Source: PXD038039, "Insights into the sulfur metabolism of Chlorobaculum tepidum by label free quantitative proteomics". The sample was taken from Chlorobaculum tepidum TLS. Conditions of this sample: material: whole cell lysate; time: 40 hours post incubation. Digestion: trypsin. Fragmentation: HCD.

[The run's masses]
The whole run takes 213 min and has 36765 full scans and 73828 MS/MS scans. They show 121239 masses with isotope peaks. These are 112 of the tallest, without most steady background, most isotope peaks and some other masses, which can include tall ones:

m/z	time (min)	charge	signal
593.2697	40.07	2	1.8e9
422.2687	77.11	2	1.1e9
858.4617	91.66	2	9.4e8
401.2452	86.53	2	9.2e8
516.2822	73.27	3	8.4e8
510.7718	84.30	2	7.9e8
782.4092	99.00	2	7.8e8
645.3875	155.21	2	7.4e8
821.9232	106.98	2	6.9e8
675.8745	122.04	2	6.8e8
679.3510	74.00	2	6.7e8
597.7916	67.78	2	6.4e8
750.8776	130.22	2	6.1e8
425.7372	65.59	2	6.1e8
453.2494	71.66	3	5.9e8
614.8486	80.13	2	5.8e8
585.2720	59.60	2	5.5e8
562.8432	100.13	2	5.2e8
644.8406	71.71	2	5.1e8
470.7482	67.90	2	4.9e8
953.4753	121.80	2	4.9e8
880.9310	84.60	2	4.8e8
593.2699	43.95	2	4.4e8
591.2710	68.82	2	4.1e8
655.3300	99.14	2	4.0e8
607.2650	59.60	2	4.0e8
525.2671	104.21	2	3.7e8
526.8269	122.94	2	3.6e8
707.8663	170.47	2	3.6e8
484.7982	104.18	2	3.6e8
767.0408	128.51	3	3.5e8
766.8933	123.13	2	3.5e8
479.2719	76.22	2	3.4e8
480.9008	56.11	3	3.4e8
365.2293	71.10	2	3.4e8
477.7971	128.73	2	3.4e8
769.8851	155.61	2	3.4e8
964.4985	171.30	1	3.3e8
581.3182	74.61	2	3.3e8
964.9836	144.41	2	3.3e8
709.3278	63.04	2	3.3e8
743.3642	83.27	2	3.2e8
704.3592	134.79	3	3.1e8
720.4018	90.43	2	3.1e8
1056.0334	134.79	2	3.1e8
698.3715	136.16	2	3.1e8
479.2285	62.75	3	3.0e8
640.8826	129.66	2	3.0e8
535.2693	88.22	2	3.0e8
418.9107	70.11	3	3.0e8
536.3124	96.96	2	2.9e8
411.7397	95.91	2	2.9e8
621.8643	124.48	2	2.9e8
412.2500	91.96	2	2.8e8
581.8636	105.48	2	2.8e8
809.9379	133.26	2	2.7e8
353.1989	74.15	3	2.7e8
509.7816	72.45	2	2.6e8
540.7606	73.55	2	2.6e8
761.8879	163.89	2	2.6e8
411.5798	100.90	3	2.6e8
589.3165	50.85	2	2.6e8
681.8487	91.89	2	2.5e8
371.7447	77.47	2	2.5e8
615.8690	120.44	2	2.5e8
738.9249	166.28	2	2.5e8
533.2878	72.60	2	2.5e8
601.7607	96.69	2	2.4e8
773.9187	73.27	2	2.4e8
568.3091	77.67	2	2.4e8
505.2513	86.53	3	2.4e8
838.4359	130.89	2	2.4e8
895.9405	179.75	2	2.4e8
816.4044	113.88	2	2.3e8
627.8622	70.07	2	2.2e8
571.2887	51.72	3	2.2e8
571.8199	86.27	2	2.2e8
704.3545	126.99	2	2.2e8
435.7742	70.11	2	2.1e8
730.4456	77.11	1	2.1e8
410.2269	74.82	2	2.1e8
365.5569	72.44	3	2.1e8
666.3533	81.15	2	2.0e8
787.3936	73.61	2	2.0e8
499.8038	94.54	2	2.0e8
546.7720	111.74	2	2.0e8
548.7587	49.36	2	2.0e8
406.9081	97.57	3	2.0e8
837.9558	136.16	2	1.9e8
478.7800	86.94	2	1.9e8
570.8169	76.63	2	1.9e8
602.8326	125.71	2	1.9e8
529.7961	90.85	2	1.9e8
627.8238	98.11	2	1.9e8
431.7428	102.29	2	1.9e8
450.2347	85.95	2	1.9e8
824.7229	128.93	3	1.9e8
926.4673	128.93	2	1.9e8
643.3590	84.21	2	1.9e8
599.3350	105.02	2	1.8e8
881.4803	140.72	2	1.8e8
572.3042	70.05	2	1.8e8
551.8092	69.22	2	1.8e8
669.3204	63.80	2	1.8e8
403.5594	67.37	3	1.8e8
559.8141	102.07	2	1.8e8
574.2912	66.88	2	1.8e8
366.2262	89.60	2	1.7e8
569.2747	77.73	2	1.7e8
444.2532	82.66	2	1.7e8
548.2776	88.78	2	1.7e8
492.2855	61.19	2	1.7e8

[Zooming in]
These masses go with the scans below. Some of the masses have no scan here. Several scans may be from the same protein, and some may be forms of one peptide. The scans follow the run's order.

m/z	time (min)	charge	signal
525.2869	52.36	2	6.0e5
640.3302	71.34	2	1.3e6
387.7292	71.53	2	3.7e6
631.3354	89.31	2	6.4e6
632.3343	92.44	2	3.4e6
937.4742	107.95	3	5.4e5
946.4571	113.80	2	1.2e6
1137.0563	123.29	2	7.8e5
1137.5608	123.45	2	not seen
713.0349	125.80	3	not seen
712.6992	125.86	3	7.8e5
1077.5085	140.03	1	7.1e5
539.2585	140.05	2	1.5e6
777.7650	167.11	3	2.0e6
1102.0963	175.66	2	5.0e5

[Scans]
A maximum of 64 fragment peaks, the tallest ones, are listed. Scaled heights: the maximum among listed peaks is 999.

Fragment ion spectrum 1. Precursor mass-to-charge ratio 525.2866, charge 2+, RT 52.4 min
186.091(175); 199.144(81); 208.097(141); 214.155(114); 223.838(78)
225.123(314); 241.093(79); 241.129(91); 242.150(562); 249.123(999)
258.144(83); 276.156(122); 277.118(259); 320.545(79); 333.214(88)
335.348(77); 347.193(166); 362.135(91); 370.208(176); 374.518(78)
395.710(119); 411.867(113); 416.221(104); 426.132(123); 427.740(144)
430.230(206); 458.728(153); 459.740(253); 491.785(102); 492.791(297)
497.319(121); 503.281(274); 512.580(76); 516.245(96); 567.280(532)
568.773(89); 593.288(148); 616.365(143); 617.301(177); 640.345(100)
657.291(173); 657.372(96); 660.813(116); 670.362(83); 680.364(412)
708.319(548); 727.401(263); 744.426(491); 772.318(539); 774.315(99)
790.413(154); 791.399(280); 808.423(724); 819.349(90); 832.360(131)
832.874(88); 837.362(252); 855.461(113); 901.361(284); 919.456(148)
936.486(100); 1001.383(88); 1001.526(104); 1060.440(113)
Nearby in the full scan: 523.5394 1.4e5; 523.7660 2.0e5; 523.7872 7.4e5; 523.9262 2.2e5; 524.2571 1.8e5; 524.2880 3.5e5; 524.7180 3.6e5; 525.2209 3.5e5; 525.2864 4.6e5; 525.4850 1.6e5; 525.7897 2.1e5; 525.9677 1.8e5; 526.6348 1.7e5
Shortlist:
  LQQISM[+15.9949]SVK, 0.99
Protein: DUF3352 domain-containing protein (CT1613, Q8KC16)
Identified fragments:
186.091(175) = none; 199.144(81) = none; 208.097(141) = none; 214.155(114) = a2; 223.838(78) = none
225.123(314) = b2-NH3; 241.093(79) = none; 241.129(91) = none; 242.150(562) = b2; 249.123(999) = none
258.144(83) = none; 276.156(122) = none; 277.118(259) = none; 320.545(79) = none; 333.214(88) = y3
335.348(77) = none; 347.193(166) = none; 362.135(91) = none; 370.208(176) = b3; 374.518(78) = none
395.710(119) = y7-H2O^2+; 411.867(113) = none; 416.221(104) = none; 426.132(123) = none; 427.740(144) = none
430.230(206) = none; 458.728(153) = none; 459.740(253) = y8-H2O^2+; 491.785(102) = none; 492.791(297) = none
497.319(121) = none; 503.281(274) = y5-CH4SO; 512.580(76) = none; 516.245(96) = none; 567.280(532) = y5
568.773(89) = none; 593.288(148) = none; 616.365(143) = y6-CH4SO; 617.301(177) = none; 640.345(100) = none
657.291(173) = none; 657.372(96) = none; 660.813(116) = none; 670.362(83) = none; 680.364(412) = y6
708.319(548) = none; 727.401(263) = none; 744.426(491) = y7-CH4SO; 772.318(539) = none; 774.315(99) = none
790.413(154) = y7-H2O; 791.399(280) = y7-NH3; 808.423(724) = y7; 819.349(90) = none; 832.360(131) = none
832.874(88) = none; 837.362(252) = none; 855.461(113) = none; 901.361(284) = none; 919.456(148) = y8-NH3
936.486(100) = y8; 1001.383(88) = none; 1001.526(104) = none; 1060.440(113) = none
Looks chimeric with: FEDYM[+15.9949]AEK, 2+, precursor 524.72. Ions: y2 276.16; b2 277.12; y3 347.19; y5 657.29; y6 772.32; y7 901.36

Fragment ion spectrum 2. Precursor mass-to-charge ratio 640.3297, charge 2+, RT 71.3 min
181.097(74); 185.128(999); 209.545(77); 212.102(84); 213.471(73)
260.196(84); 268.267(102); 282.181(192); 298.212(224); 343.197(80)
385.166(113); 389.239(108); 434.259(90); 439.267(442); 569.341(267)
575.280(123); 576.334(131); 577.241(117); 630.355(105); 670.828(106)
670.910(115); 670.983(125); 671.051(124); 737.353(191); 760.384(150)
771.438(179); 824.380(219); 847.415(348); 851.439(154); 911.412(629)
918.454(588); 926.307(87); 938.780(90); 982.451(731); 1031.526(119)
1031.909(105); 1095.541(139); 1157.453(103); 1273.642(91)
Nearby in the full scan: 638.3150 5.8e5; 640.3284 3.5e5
Shortlist:
  LAIASSSNM[+15.9949]LEK, 0.99
Protein: DUF3352 domain-containing protein (CT1613, Q8KC16)
Identified fragments:
181.097(74) = none; 185.128(999) = b2; 209.545(77) = none; 212.102(84) = none; 213.471(73) = none
260.196(84) = none; 268.267(102) = none; 282.181(192) = none; 298.212(224) = b3; 343.197(80) = int AIAS
385.166(113) = none; 389.239(108) = y3; 434.259(90) = none; 439.267(442) = none; 569.341(267) = none
575.280(123) = y11-NH3^2+; 576.334(131) = none; 577.241(117) = none; 630.355(105) = none; 670.828(106) = none
670.910(115) = none; 670.983(125) = none; 671.051(124) = none; 737.353(191) = y6; 760.384(150) = y7-CH4SO
771.438(179) = none; 824.380(219) = y7; 847.415(348) = y8-CH4SO; 851.439(154) = none; 911.412(629) = y8
918.454(588) = y9-CH4SO; 926.307(87) = none; 938.780(90) = none; 982.451(731) = y9; 1031.526(119) = none
1031.909(105) = none; 1095.541(139) = y10; 1157.453(103) = none; 1273.642(91) = none

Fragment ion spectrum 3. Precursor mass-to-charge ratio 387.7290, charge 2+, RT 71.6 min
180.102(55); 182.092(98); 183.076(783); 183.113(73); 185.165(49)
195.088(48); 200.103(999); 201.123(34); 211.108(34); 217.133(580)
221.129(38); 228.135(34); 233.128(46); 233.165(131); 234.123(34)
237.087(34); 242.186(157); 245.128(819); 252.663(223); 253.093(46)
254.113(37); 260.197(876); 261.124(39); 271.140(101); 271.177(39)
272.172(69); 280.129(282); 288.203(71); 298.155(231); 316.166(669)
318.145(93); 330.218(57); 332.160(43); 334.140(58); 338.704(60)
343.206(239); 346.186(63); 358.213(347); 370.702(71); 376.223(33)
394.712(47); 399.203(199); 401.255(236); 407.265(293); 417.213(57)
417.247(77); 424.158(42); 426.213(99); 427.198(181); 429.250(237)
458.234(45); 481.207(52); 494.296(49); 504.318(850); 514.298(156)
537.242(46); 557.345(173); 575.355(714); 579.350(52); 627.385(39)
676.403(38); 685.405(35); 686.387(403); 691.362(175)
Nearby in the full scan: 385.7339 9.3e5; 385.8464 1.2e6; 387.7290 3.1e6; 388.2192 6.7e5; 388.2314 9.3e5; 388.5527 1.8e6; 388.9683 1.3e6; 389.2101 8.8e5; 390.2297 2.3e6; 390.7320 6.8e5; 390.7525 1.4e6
Shortlist:
  AQAPFLK, 0.98
Protein: DUF3352 domain-containing protein (CT1613, Q8KC16)
Identified fragments:
180.102(55) = none; 182.092(98) = b2-H2O; 183.076(783) = b2-NH3; 183.113(73) = none; 185.165(49) = none
195.088(48) = none; 200.103(999) = b2; 201.123(34) = none; 211.108(34) = none; 217.133(580) = int PF-CO
221.129(38) = none; 228.135(34) = none; 233.128(46) = none; 233.165(131) = none; 234.123(34) = none
237.087(34) = none; 242.186(157) = y2-H2O; 245.128(819) = int PF; 252.663(223) = y4^2+; 253.093(46) = none
254.113(37) = b3-NH3; 260.197(876) = y2; 261.124(39) = none; 271.140(101) = b3; 271.177(39) = none
272.172(69) = none; 280.129(282) = none; 288.203(71) = none; 298.155(231) = none; 316.166(669) = int APF
318.145(93) = none; 330.218(57) = none; 332.160(43) = none; 334.140(58) = none; 338.704(60) = none
343.206(239) = none; 346.186(63) = none; 358.213(347) = int PFL; 370.702(71) = none; 376.223(33) = none
394.712(47) = none; 399.203(199) = none; 401.255(236) = none; 407.265(293) = y3; 417.213(57) = none
417.247(77) = none; 424.158(42) = none; 426.213(99) = none; 427.198(181) = none; 429.250(237) = int APFL
458.234(45) = none; 481.207(52) = none; 494.296(49) = none; 504.318(850) = y4; 514.298(156) = none
537.242(46) = none; 557.345(173) = none; 575.355(714) = y5; 579.350(52) = none; 627.385(39) = none
676.403(38) = none; 685.405(35) = none; 686.387(403) = y6-NH3; 691.362(175) = none

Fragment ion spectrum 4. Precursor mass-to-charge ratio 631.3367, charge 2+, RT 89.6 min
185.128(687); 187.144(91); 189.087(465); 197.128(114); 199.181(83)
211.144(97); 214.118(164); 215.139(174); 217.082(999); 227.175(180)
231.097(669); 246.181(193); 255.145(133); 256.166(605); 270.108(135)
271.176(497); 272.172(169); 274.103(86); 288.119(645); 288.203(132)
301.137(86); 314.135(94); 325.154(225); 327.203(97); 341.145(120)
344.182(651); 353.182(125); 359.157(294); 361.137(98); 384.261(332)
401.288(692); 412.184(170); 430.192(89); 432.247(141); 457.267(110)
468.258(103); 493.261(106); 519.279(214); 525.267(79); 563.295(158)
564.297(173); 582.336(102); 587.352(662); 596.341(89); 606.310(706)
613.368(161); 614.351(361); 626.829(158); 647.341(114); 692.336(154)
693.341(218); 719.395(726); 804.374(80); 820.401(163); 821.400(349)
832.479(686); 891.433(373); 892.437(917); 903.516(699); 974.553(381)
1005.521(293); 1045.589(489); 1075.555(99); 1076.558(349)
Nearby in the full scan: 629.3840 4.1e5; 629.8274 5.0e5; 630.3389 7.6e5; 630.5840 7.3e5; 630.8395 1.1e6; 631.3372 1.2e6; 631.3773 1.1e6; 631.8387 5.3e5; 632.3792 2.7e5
Shortlist:
  SEAAALLSSGEVK, 0.99
Protein: Hydrogenase, iron-sulfur binding protein, putative (CT1248, Q8KD09)
Identified fragments:
185.128(687) = none; 187.144(91) = none; 189.087(465) = a2; 197.128(114) = none; 199.181(83) = none
211.144(97) = none; 214.118(164) = int AAA; 215.139(174) = none; 217.082(999) = b2; 227.175(180) = none
231.097(669) = none; 246.181(193) = y2; 255.145(133) = none; 256.166(605) = none; 270.108(135) = b3-H2O
271.176(497) = none; 272.172(169) = none; 274.103(86) = int SGE; 288.119(645) = b3; 288.203(132) = none
301.137(86) = none; 314.135(94) = none; 325.154(225) = none; 327.203(97) = int AAAL; 341.145(120) = b4-H2O
344.182(651) = none; 353.182(125) = none; 359.157(294) = b4; 361.137(98) = int SSGE; 384.261(332) = none
401.288(692) = none; 412.184(170) = b5-H2O; 430.192(89) = b5; 432.247(141) = y4; 457.267(110) = none
468.258(103) = none; 493.261(106) = none; 519.279(214) = y5; 525.267(79) = b6-H2O; 563.295(158) = none
564.297(173) = none; 582.336(102) = none; 587.352(662) = none; 596.341(89) = none; 606.310(706) = y6
613.368(161) = none; 614.351(361) = none; 626.829(158) = none; 647.341(114) = none; 692.336(154) = none
693.341(218) = none; 719.395(726) = y7; 804.374(80) = none; 820.401(163) = none; 821.400(349) = none
832.479(686) = y8; 891.433(373) = none; 892.437(917) = none; 903.516(699) = y9; 974.553(381) = y10
1005.521(293) = none; 1045.589(489) = y11; 1075.555(99) = none; 1076.558(349) = none
Looks chimeric with: ALAIAQEAGYPR, 2+, precursor 630.34. Ions: b2 185.13; b3 256.17; y2 272.17; y5 563.30; y6 692.34; y7 820.40; y8 891.43; y10 1075.56

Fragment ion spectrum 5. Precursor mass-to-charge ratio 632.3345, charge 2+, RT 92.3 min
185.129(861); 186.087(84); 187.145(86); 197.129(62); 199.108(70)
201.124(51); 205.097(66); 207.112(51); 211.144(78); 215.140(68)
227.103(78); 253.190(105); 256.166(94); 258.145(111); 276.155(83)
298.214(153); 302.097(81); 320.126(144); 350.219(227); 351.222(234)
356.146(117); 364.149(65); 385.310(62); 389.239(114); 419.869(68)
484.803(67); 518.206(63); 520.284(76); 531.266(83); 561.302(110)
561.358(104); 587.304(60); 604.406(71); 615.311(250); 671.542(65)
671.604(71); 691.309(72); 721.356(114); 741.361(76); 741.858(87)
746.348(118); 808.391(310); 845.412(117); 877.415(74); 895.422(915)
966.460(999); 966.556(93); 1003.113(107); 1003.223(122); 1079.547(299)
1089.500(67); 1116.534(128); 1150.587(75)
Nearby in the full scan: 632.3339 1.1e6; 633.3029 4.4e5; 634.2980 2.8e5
Relative to scan 2, this peptide measures about 15.99 Da lighter. Recurring here: scan 2's b2, b3 and y3. Shifted by that mass: that scan's y6 to 721.36, y7 to 808.39, y8 to 895.42, y9 to 966.46, y10 to 1079.55.
Shortlist:
  LAIASSSNMLEK, 0.99
Protein: DUF3352 domain-containing protein (CT1613, Q8KC16)
Identified fragments:
185.129(861) = b2; 186.087(84) = none; 187.145(86) = none; 197.129(62) = none; 199.108(70) = none
201.124(51) = none; 205.097(66) = none; 207.112(51) = none; 211.144(78) = none; 215.140(68) = none
227.103(78) = none; 253.190(105) = none; 256.166(94) = int AIA; 258.145(111) = y2-H2O; 276.155(83) = y2
298.214(153) = b3; 302.097(81) = none; 320.126(144) = none; 350.219(227) = none; 351.222(234) = none
356.146(117) = none; 364.149(65) = none; 385.310(62) = none; 389.239(114) = y3; 419.869(68) = none
484.803(67) = none; 518.206(63) = none; 520.284(76) = y4; 531.266(83) = y10-H2O^2+; 561.302(110) = none
561.358(104) = none; 587.304(60) = none; 604.406(71) = none; 615.311(250) = none; 671.542(65) = none
671.604(71) = none; 691.309(72) = none; 721.356(114) = y6; 741.361(76) = none; 741.858(87) = none
746.348(118) = none; 808.391(310) = y7; 845.412(117) = none; 877.415(74) = y8-H2O; 895.422(915) = y8
966.460(999) = y9; 966.556(93) = none; 1003.113(107) = none; 1003.223(122) = none; 1079.547(299) = y10
1089.500(67) = none; 1116.534(128) = none; 1150.587(75) = y11

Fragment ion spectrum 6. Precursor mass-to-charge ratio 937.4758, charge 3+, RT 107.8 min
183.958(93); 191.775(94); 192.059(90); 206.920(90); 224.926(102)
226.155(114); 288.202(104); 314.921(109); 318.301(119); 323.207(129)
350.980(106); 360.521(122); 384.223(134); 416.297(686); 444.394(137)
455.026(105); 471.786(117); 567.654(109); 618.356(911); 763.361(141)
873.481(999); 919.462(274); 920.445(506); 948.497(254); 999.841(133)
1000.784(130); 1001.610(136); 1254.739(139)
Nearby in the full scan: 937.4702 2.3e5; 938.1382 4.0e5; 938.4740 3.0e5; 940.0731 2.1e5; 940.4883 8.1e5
Shortlist: unassigned

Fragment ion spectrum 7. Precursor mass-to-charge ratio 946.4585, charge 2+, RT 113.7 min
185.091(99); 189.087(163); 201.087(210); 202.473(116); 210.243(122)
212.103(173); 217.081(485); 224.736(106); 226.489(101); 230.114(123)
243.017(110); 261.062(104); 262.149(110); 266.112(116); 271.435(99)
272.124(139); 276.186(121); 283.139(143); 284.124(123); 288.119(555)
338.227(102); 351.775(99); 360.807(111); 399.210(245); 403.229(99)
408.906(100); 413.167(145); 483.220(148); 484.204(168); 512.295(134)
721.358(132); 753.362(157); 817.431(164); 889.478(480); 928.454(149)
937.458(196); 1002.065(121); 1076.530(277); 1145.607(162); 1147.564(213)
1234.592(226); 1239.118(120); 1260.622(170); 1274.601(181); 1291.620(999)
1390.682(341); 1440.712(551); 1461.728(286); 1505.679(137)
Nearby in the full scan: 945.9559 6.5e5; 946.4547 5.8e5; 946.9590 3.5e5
Shortlist: not identified

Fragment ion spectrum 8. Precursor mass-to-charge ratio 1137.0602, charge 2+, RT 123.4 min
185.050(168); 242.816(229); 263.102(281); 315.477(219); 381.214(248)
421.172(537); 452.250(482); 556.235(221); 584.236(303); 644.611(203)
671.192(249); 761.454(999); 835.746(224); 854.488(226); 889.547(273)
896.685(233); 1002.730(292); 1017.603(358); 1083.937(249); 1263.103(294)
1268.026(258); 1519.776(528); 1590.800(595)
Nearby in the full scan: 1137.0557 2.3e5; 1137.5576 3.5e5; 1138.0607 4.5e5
Shortlist:
  SAFDYVAGENSDQKPVLASFK, 0.90
Protein: Hydrogenase, iron-sulfur binding protein, putative (CT1248, Q8KD09)
Identified fragments:
185.050(168) = none; 242.816(229) = none; 263.102(281) = int FD; 315.477(219) = none; 381.214(248) = y3
421.172(537) = b4; 452.250(482) = y4; 556.235(221) = none; 584.236(303) = b5; 644.611(203) = none
671.192(249) = none; 761.454(999) = y7; 835.746(224) = none; 854.488(226) = none; 889.547(273) = y8
896.685(233) = none; 1002.730(292) = none; 1017.603(358) = y9; 1083.937(249) = none; 1263.103(294) = none
1268.026(258) = none; 1519.776(528) = y14; 1590.800(595) = y15

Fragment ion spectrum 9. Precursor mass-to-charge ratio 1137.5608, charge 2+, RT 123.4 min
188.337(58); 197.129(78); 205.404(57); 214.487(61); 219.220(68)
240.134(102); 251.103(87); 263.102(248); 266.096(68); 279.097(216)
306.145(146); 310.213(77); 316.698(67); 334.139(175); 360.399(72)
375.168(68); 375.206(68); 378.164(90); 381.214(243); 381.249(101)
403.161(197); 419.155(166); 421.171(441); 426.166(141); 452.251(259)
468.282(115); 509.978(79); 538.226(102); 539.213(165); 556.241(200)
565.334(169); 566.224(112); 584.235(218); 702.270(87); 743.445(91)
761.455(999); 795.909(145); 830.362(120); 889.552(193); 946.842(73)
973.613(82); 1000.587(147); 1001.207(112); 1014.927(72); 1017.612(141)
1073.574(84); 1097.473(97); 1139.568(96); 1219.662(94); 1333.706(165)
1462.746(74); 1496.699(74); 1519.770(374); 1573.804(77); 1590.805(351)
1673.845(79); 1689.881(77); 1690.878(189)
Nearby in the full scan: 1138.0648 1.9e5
Shortlist:
  SAFDYVAGENSDQKPVLASFK at M+1, 0.99
Protein: Hydrogenase, iron-sulfur binding protein, putative (CT1248, Q8KD09)
Identified fragments:
188.337(58) = none; 197.129(78) = int PV; 205.404(57) = none; 214.487(61) = none; 219.220(68) = none
240.134(102) = none; 251.103(87) = int DY-CO; 263.102(248) = int FD; 266.096(68) = none; 279.097(216) = int DY
306.145(146) = b3; 310.213(77) = int PVL; 316.698(67) = none; 334.139(175) = int AFD; 360.399(72) = none
375.168(68) = none; 375.206(68) = none; 378.164(90) = int DYV; 381.214(243) = y3; 381.249(101) = int PVLA
403.161(197) = b4-H2O; 419.155(166) = none; 421.171(441) = b4; 426.166(141) = int FDY; 452.251(259) = y4
468.282(115) = int PVLAS; 509.978(79) = none; 538.226(102) = none; 539.213(165) = none; 556.241(200) = a5
565.334(169) = y5; 566.224(112) = b5-H2O; 584.235(218) = b5; 702.270(87) = none; 743.445(91) = y7-H2O
761.455(999) = y7; 795.909(145) = y15^2+; 830.362(120) = none; 889.552(193) = y8; 946.842(73) = none
973.613(82) = none; 1000.587(147) = y9-NH3; 1001.207(112) = none; 1014.927(72) = none; 1017.612(141) = y9
1073.574(84) = none; 1097.473(97) = none; 1139.568(96) = none; 1219.662(94) = y11; 1333.706(165) = y12
1462.746(74) = y13; 1496.699(74) = none; 1519.770(374) = y14; 1573.804(77) = y15-NH3; 1590.805(351) = y15
1673.845(79) = none; 1689.881(77) = y16; 1690.878(189) = y16 isotope

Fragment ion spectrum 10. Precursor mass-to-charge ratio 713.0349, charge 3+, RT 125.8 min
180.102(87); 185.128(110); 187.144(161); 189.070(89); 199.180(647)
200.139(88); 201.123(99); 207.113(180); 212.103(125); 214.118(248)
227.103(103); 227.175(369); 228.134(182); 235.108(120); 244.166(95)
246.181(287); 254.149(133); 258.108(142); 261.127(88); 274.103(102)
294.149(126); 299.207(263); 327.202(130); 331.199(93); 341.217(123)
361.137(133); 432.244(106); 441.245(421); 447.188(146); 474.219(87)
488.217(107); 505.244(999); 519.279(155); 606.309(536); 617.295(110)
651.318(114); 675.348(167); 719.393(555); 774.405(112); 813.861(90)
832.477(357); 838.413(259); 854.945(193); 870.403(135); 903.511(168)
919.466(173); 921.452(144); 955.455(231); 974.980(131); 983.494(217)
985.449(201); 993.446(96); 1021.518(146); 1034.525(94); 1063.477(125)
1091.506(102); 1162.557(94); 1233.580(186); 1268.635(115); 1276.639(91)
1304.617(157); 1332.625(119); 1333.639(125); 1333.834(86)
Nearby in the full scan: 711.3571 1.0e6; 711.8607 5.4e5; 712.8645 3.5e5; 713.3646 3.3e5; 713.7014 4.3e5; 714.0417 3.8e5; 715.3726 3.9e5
Shortlist:
  GIQEQYRSEAAALLSSGEVK at M+1, 0.99
Protein: Hydrogenase, iron-sulfur binding protein, putative (CT1248, Q8KD09)
Identified fragments:
180.102(87) = none; 185.128(110) = none; 187.144(161) = none; 189.070(89) = none; 199.180(647) = none
200.139(88) = none; 201.123(99) = none; 207.113(180) = none; 212.103(125) = none; 214.118(248) = int AAA
227.103(103) = none; 227.175(369) = none; 228.134(182) = none; 235.108(120) = none; 244.166(95) = none
246.181(287) = y2; 254.149(133) = none; 258.108(142) = none; 261.127(88) = none; 274.103(102) = int SGE
294.149(126) = none; 299.207(263) = none; 327.202(130) = int AAAL; 331.199(93) = none; 341.217(123) = none
361.137(133) = int SSGE; 432.244(106) = y4; 441.245(421) = none; 447.188(146) = none; 474.219(87) = none
488.217(107) = none; 505.244(999) = none; 519.279(155) = y5; 606.309(536) = y6; 617.295(110) = b11^2+
651.318(114) = none; 675.348(167) = none; 719.393(555) = y7; 774.405(112) = none; 813.861(90) = none
832.477(357) = y8; 838.413(259) = none; 854.945(193) = y16^2+; 870.403(135) = none; 903.511(168) = y9
919.466(173) = y17^2+; 921.452(144) = none; 955.455(231) = none; 974.980(131) = y18-NH3^2+; 983.494(217) = y18^2+
985.449(201) = none; 993.446(96) = none; 1021.518(146) = none; 1034.525(94) = none; 1063.477(125) = none
1091.506(102) = b9; 1162.557(94) = b10; 1233.580(186) = b11; 1268.635(115) = none; 1276.639(91) = none
1304.617(157) = b12; 1332.625(119) = none; 1333.639(125) = none; 1333.834(86) = none

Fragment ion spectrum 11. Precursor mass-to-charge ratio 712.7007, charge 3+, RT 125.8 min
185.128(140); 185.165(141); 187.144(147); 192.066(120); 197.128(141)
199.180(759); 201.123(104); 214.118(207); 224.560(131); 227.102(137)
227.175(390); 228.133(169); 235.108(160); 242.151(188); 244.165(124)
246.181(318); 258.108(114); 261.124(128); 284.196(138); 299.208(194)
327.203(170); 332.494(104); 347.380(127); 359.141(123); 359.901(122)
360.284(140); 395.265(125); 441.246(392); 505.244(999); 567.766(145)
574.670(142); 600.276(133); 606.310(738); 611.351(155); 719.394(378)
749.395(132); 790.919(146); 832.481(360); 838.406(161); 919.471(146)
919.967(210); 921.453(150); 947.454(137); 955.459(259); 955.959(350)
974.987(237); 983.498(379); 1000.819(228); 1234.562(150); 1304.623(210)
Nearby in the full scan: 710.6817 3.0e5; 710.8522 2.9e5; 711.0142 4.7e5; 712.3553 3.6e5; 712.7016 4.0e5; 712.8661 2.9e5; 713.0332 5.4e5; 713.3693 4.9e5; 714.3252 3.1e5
Compared with scan 4, this peptide measures about 874.42 Da heavier. Shared peaks include that scan's y2, y6, y7 and y8. Shifted by that mass: scan 4's b5 to 1304.62 (b12 here).
Shortlist:
  GIQEQYRSEAAALLSSGEVK, 0.90
Protein: Hydrogenase, iron-sulfur binding protein, putative (CT1248, Q8KD09)
Identified fragments:
185.128(140) = none; 185.165(141) = none; 187.144(147) = none; 192.066(120) = none; 197.128(141) = none
199.180(759) = none; 201.123(104) = none; 214.118(207) = int AAA; 224.560(131) = none; 227.102(137) = none
227.175(390) = none; 228.133(169) = none; 235.108(160) = none; 242.151(188) = none; 244.165(124) = none
246.181(318) = y2; 258.108(114) = none; 261.124(128) = none; 284.196(138) = none; 299.208(194) = none
327.203(170) = int AAAL; 332.494(104) = none; 347.380(127) = none; 359.141(123) = none; 359.901(122) = none
360.284(140) = none; 395.265(125) = none; 441.246(392) = none; 505.244(999) = none; 567.766(145) = none
574.670(142) = none; 600.276(133) = none; 606.310(738) = y6; 611.351(155) = none; 719.394(378) = y7
749.395(132) = none; 790.919(146) = y15^2+; 832.481(360) = y8; 838.406(161) = none; 919.471(146) = y17^2+
919.967(210) = y17^2+ isotope; 921.453(150) = none; 947.454(137) = none; 955.459(259) = none; 955.959(350) = none
974.987(237) = y18-NH3^2+; 983.498(379) = y18^2+; 1000.819(228) = none; 1234.562(150) = none; 1304.623(210) = b12

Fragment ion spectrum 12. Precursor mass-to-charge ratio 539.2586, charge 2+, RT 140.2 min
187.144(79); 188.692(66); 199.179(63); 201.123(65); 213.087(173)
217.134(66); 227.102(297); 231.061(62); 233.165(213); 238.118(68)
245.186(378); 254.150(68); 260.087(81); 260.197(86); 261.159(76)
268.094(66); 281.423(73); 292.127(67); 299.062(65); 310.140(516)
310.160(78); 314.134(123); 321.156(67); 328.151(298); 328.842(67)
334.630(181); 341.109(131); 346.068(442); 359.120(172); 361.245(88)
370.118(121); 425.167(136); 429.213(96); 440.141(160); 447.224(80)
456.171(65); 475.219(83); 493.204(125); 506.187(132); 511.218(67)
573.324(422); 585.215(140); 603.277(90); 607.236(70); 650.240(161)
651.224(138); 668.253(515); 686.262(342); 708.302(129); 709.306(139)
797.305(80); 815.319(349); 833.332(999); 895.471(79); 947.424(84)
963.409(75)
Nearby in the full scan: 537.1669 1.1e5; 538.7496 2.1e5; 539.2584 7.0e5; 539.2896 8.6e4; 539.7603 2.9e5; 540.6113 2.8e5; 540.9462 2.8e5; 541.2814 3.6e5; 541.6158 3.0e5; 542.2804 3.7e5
Shortlist:
  QDDPETFIL, 0.99
Protein: Hydrogenase, iron-sulfur binding protein, putative (CT1248, Q8KD09)
Identified fragments:
187.144(79) = none; 188.692(66) = none; 199.179(63) = none; 201.123(65) = none; 213.087(173) = none
217.134(66) = none; 227.102(297) = none; 231.061(62) = none; 233.165(213) = none; 238.118(68) = none
245.186(378) = y2; 254.150(68) = none; 260.087(81) = none; 260.197(86) = none; 261.159(76) = none
268.094(66) = none; 281.423(73) = none; 292.127(67) = none; 299.062(65) = none; 310.140(516) = int PET-H2O
310.160(78) = none; 314.134(123) = none; 321.156(67) = none; 328.151(298) = int PET; 328.842(67) = none
334.630(181) = none; 341.109(131) = b3-H2O; 346.068(442) = none; 359.120(172) = b3; 361.245(88) = none
370.118(121) = none; 425.167(136) = none; 429.213(96) = none; 440.141(160) = none; 447.224(80) = none
456.171(65) = b4; 475.219(83) = int PETF; 493.204(125) = none; 506.187(132) = none; 511.218(67) = none
573.324(422) = none; 585.215(140) = b5; 603.277(90) = none; 607.236(70) = none; 650.240(161) = none
651.224(138) = none; 668.253(515) = b6-H2O; 686.262(342) = b6; 708.302(129) = none; 709.306(139) = none
797.305(80) = none; 815.319(349) = b7-H2O; 833.332(999) = b7; 895.471(79) = none; 947.424(84) = none
963.409(75) = none

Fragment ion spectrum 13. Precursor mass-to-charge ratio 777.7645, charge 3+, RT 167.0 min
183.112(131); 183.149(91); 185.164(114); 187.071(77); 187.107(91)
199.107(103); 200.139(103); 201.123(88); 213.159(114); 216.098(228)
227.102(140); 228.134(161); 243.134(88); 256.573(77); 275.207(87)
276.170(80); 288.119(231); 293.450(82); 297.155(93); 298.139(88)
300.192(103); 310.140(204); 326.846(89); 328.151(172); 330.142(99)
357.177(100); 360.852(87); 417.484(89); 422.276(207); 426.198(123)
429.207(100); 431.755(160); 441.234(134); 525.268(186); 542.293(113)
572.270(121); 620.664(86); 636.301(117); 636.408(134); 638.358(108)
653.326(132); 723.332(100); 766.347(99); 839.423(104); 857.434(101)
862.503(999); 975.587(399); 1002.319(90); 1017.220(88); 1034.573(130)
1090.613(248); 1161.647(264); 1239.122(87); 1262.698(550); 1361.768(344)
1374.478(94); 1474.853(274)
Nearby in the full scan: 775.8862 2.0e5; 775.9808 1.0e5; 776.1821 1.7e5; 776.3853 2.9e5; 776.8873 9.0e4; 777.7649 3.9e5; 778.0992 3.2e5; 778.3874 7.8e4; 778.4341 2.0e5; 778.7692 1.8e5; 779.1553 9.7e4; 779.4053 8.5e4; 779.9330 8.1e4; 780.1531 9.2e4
Shortlist:
  VSQNLESVIVTADLPETIFKK, 0.99
Protein: DUF3352 domain-containing protein (CT1613, Q8KC16)
Identified fragments:
183.112(131) = int VT-H2O; 183.149(91) = none; 185.164(114) = int VI-CO; 187.071(77) = int AD; 187.107(91) = b2
199.107(103) = int PE-CO; 200.139(103) = int NL-CO; 201.123(88) = int VT; 213.159(114) = int VI; 216.098(228) = int SQ
227.102(140) = int PE; 228.134(161) = int NL; 243.134(88) = int LE; 256.573(77) = none; 275.207(87) = y2
276.170(80) = int FK; 288.119(231) = int TAD; 293.450(82) = none; 297.155(93) = b3-H2O; 298.139(88) = b3-NH3
300.192(103) = int SVI; 310.140(204) = int PET-H2O; 326.846(89) = none; 328.151(172) = int PET; 330.142(99) = int SQN
357.177(100) = int NLE; 360.852(87) = none; 417.484(89) = none; 422.276(207) = y3; 426.198(123) = none
429.207(100) = b4; 431.755(160) = y7^2+; 441.234(134) = int LPET; 525.268(186) = b5-NH3; 542.293(113) = b5
572.270(121) = none; 620.664(86) = none; 636.301(117) = none; 636.408(134) = y5; 638.358(108) = none
653.326(132) = b6-H2O; 723.332(100) = none; 766.347(99) = none; 839.423(104) = b8-H2O; 857.434(101) = b8
862.503(999) = y7; 975.587(399) = y8; 1002.319(90) = none; 1017.220(88) = none; 1034.573(130) = none
1090.613(248) = y9; 1161.647(264) = y10; 1239.122(87) = none; 1262.698(550) = y11; 1361.768(344) = y12
1374.478(94) = none; 1474.853(274) = y13

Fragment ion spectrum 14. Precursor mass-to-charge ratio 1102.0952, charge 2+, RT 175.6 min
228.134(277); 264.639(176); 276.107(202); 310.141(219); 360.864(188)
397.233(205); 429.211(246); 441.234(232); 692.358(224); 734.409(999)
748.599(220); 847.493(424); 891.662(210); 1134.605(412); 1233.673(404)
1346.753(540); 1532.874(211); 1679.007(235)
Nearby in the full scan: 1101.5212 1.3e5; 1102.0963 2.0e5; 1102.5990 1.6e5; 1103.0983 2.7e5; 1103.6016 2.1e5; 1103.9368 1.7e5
Against scan 13, this peptide measures about 128.10 Da lighter. Recurring here: that scan's b4. Moved by the same mass: scan 13's y7 to 734.41 (y6 here), y8 to 847.49 (y7 here), y11 to 1134.61 (y10 here), y12 to 1233.67 (y11 here), y13 to 1346.75 (y12 here).
Shortlist:
  VSQNLESVIVTADLPETIFK, 0.90
Protein: DUF3352 domain-containing protein (CT1613, Q8KC16)
Identified fragments:
228.134(277) = int NL; 264.639(176) = none; 276.107(202) = none; 310.141(219) = none; 360.864(188) = none
397.233(205) = none; 429.211(246) = b4; 441.234(232) = int LPET; 692.358(224) = none; 734.409(999) = y6
748.599(220) = none; 847.493(424) = y7; 891.662(210) = none; 1134.605(412) = y10; 1233.673(404) = y11
1346.753(540) = y12; 1532.874(211) = none; 1679.007(235) = none

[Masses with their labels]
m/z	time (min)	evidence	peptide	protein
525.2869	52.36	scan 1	LQQISM[+15.9949]SVK	DUF3352 domain-containing protein (Q8KC16)
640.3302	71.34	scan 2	LAIASSSNM[+15.9949]LEK	DUF3352 domain-containing protein (Q8KC16)
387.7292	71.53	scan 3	AQAPFLK	DUF3352 domain-containing protein (Q8KC16)
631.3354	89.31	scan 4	SEAAALLSSGEVK	Hydrogenase, iron-sulfur binding protein, putative (Q8KD09)
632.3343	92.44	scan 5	LAIASSSNMLEK	DUF3352 domain-containing protein (Q8KC16)
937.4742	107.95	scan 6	no label	-
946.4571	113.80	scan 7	no label	-
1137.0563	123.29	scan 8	SAFDYVAGENSDQKPVLASFK	Hydrogenase, iron-sulfur binding protein, putative (Q8KD09)
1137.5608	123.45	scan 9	SAFDYVAGENSDQKPVLASFK at M+1	Hydrogenase, iron-sulfur binding protein, putative (Q8KD09)
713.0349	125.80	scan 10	GIQEQYRSEAAALLSSGEVK at M+1	Hydrogenase, iron-sulfur binding protein, putative (Q8KD09)
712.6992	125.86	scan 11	GIQEQYRSEAAALLSSGEVK	Hydrogenase, iron-sulfur binding protein, putative (Q8KD09)
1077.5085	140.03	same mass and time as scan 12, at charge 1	QDDPETFIL	Hydrogenase, iron-sulfur binding protein, putative (Q8KD09)
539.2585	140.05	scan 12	QDDPETFIL	Hydrogenase, iron-sulfur binding protein, putative (Q8KD09)
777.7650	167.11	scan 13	VSQNLESVIVTADLPETIFKK	DUF3352 domain-containing protein (Q8KC16)
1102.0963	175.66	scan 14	VSQNLESVIVTADLPETIFK	DUF3352 domain-containing protein (Q8KC16)

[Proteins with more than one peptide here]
- Scans 1, 2, 3, 5, 13 and 14: 5 peptides of DUF3352 domain-containing protein (CT1613, Q8KC16). These scans cover residues 162-168, 199-210, 271-279 and 333-353 of its 358 residues.
- Scans 4, 8, 9, 10, 11 and 12: 4 peptides of Hydrogenase, iron-sulfur binding protein, putative (CT1248, Q8KD09). These scans cover residues 2-21 and 247-276 of its 276 residues.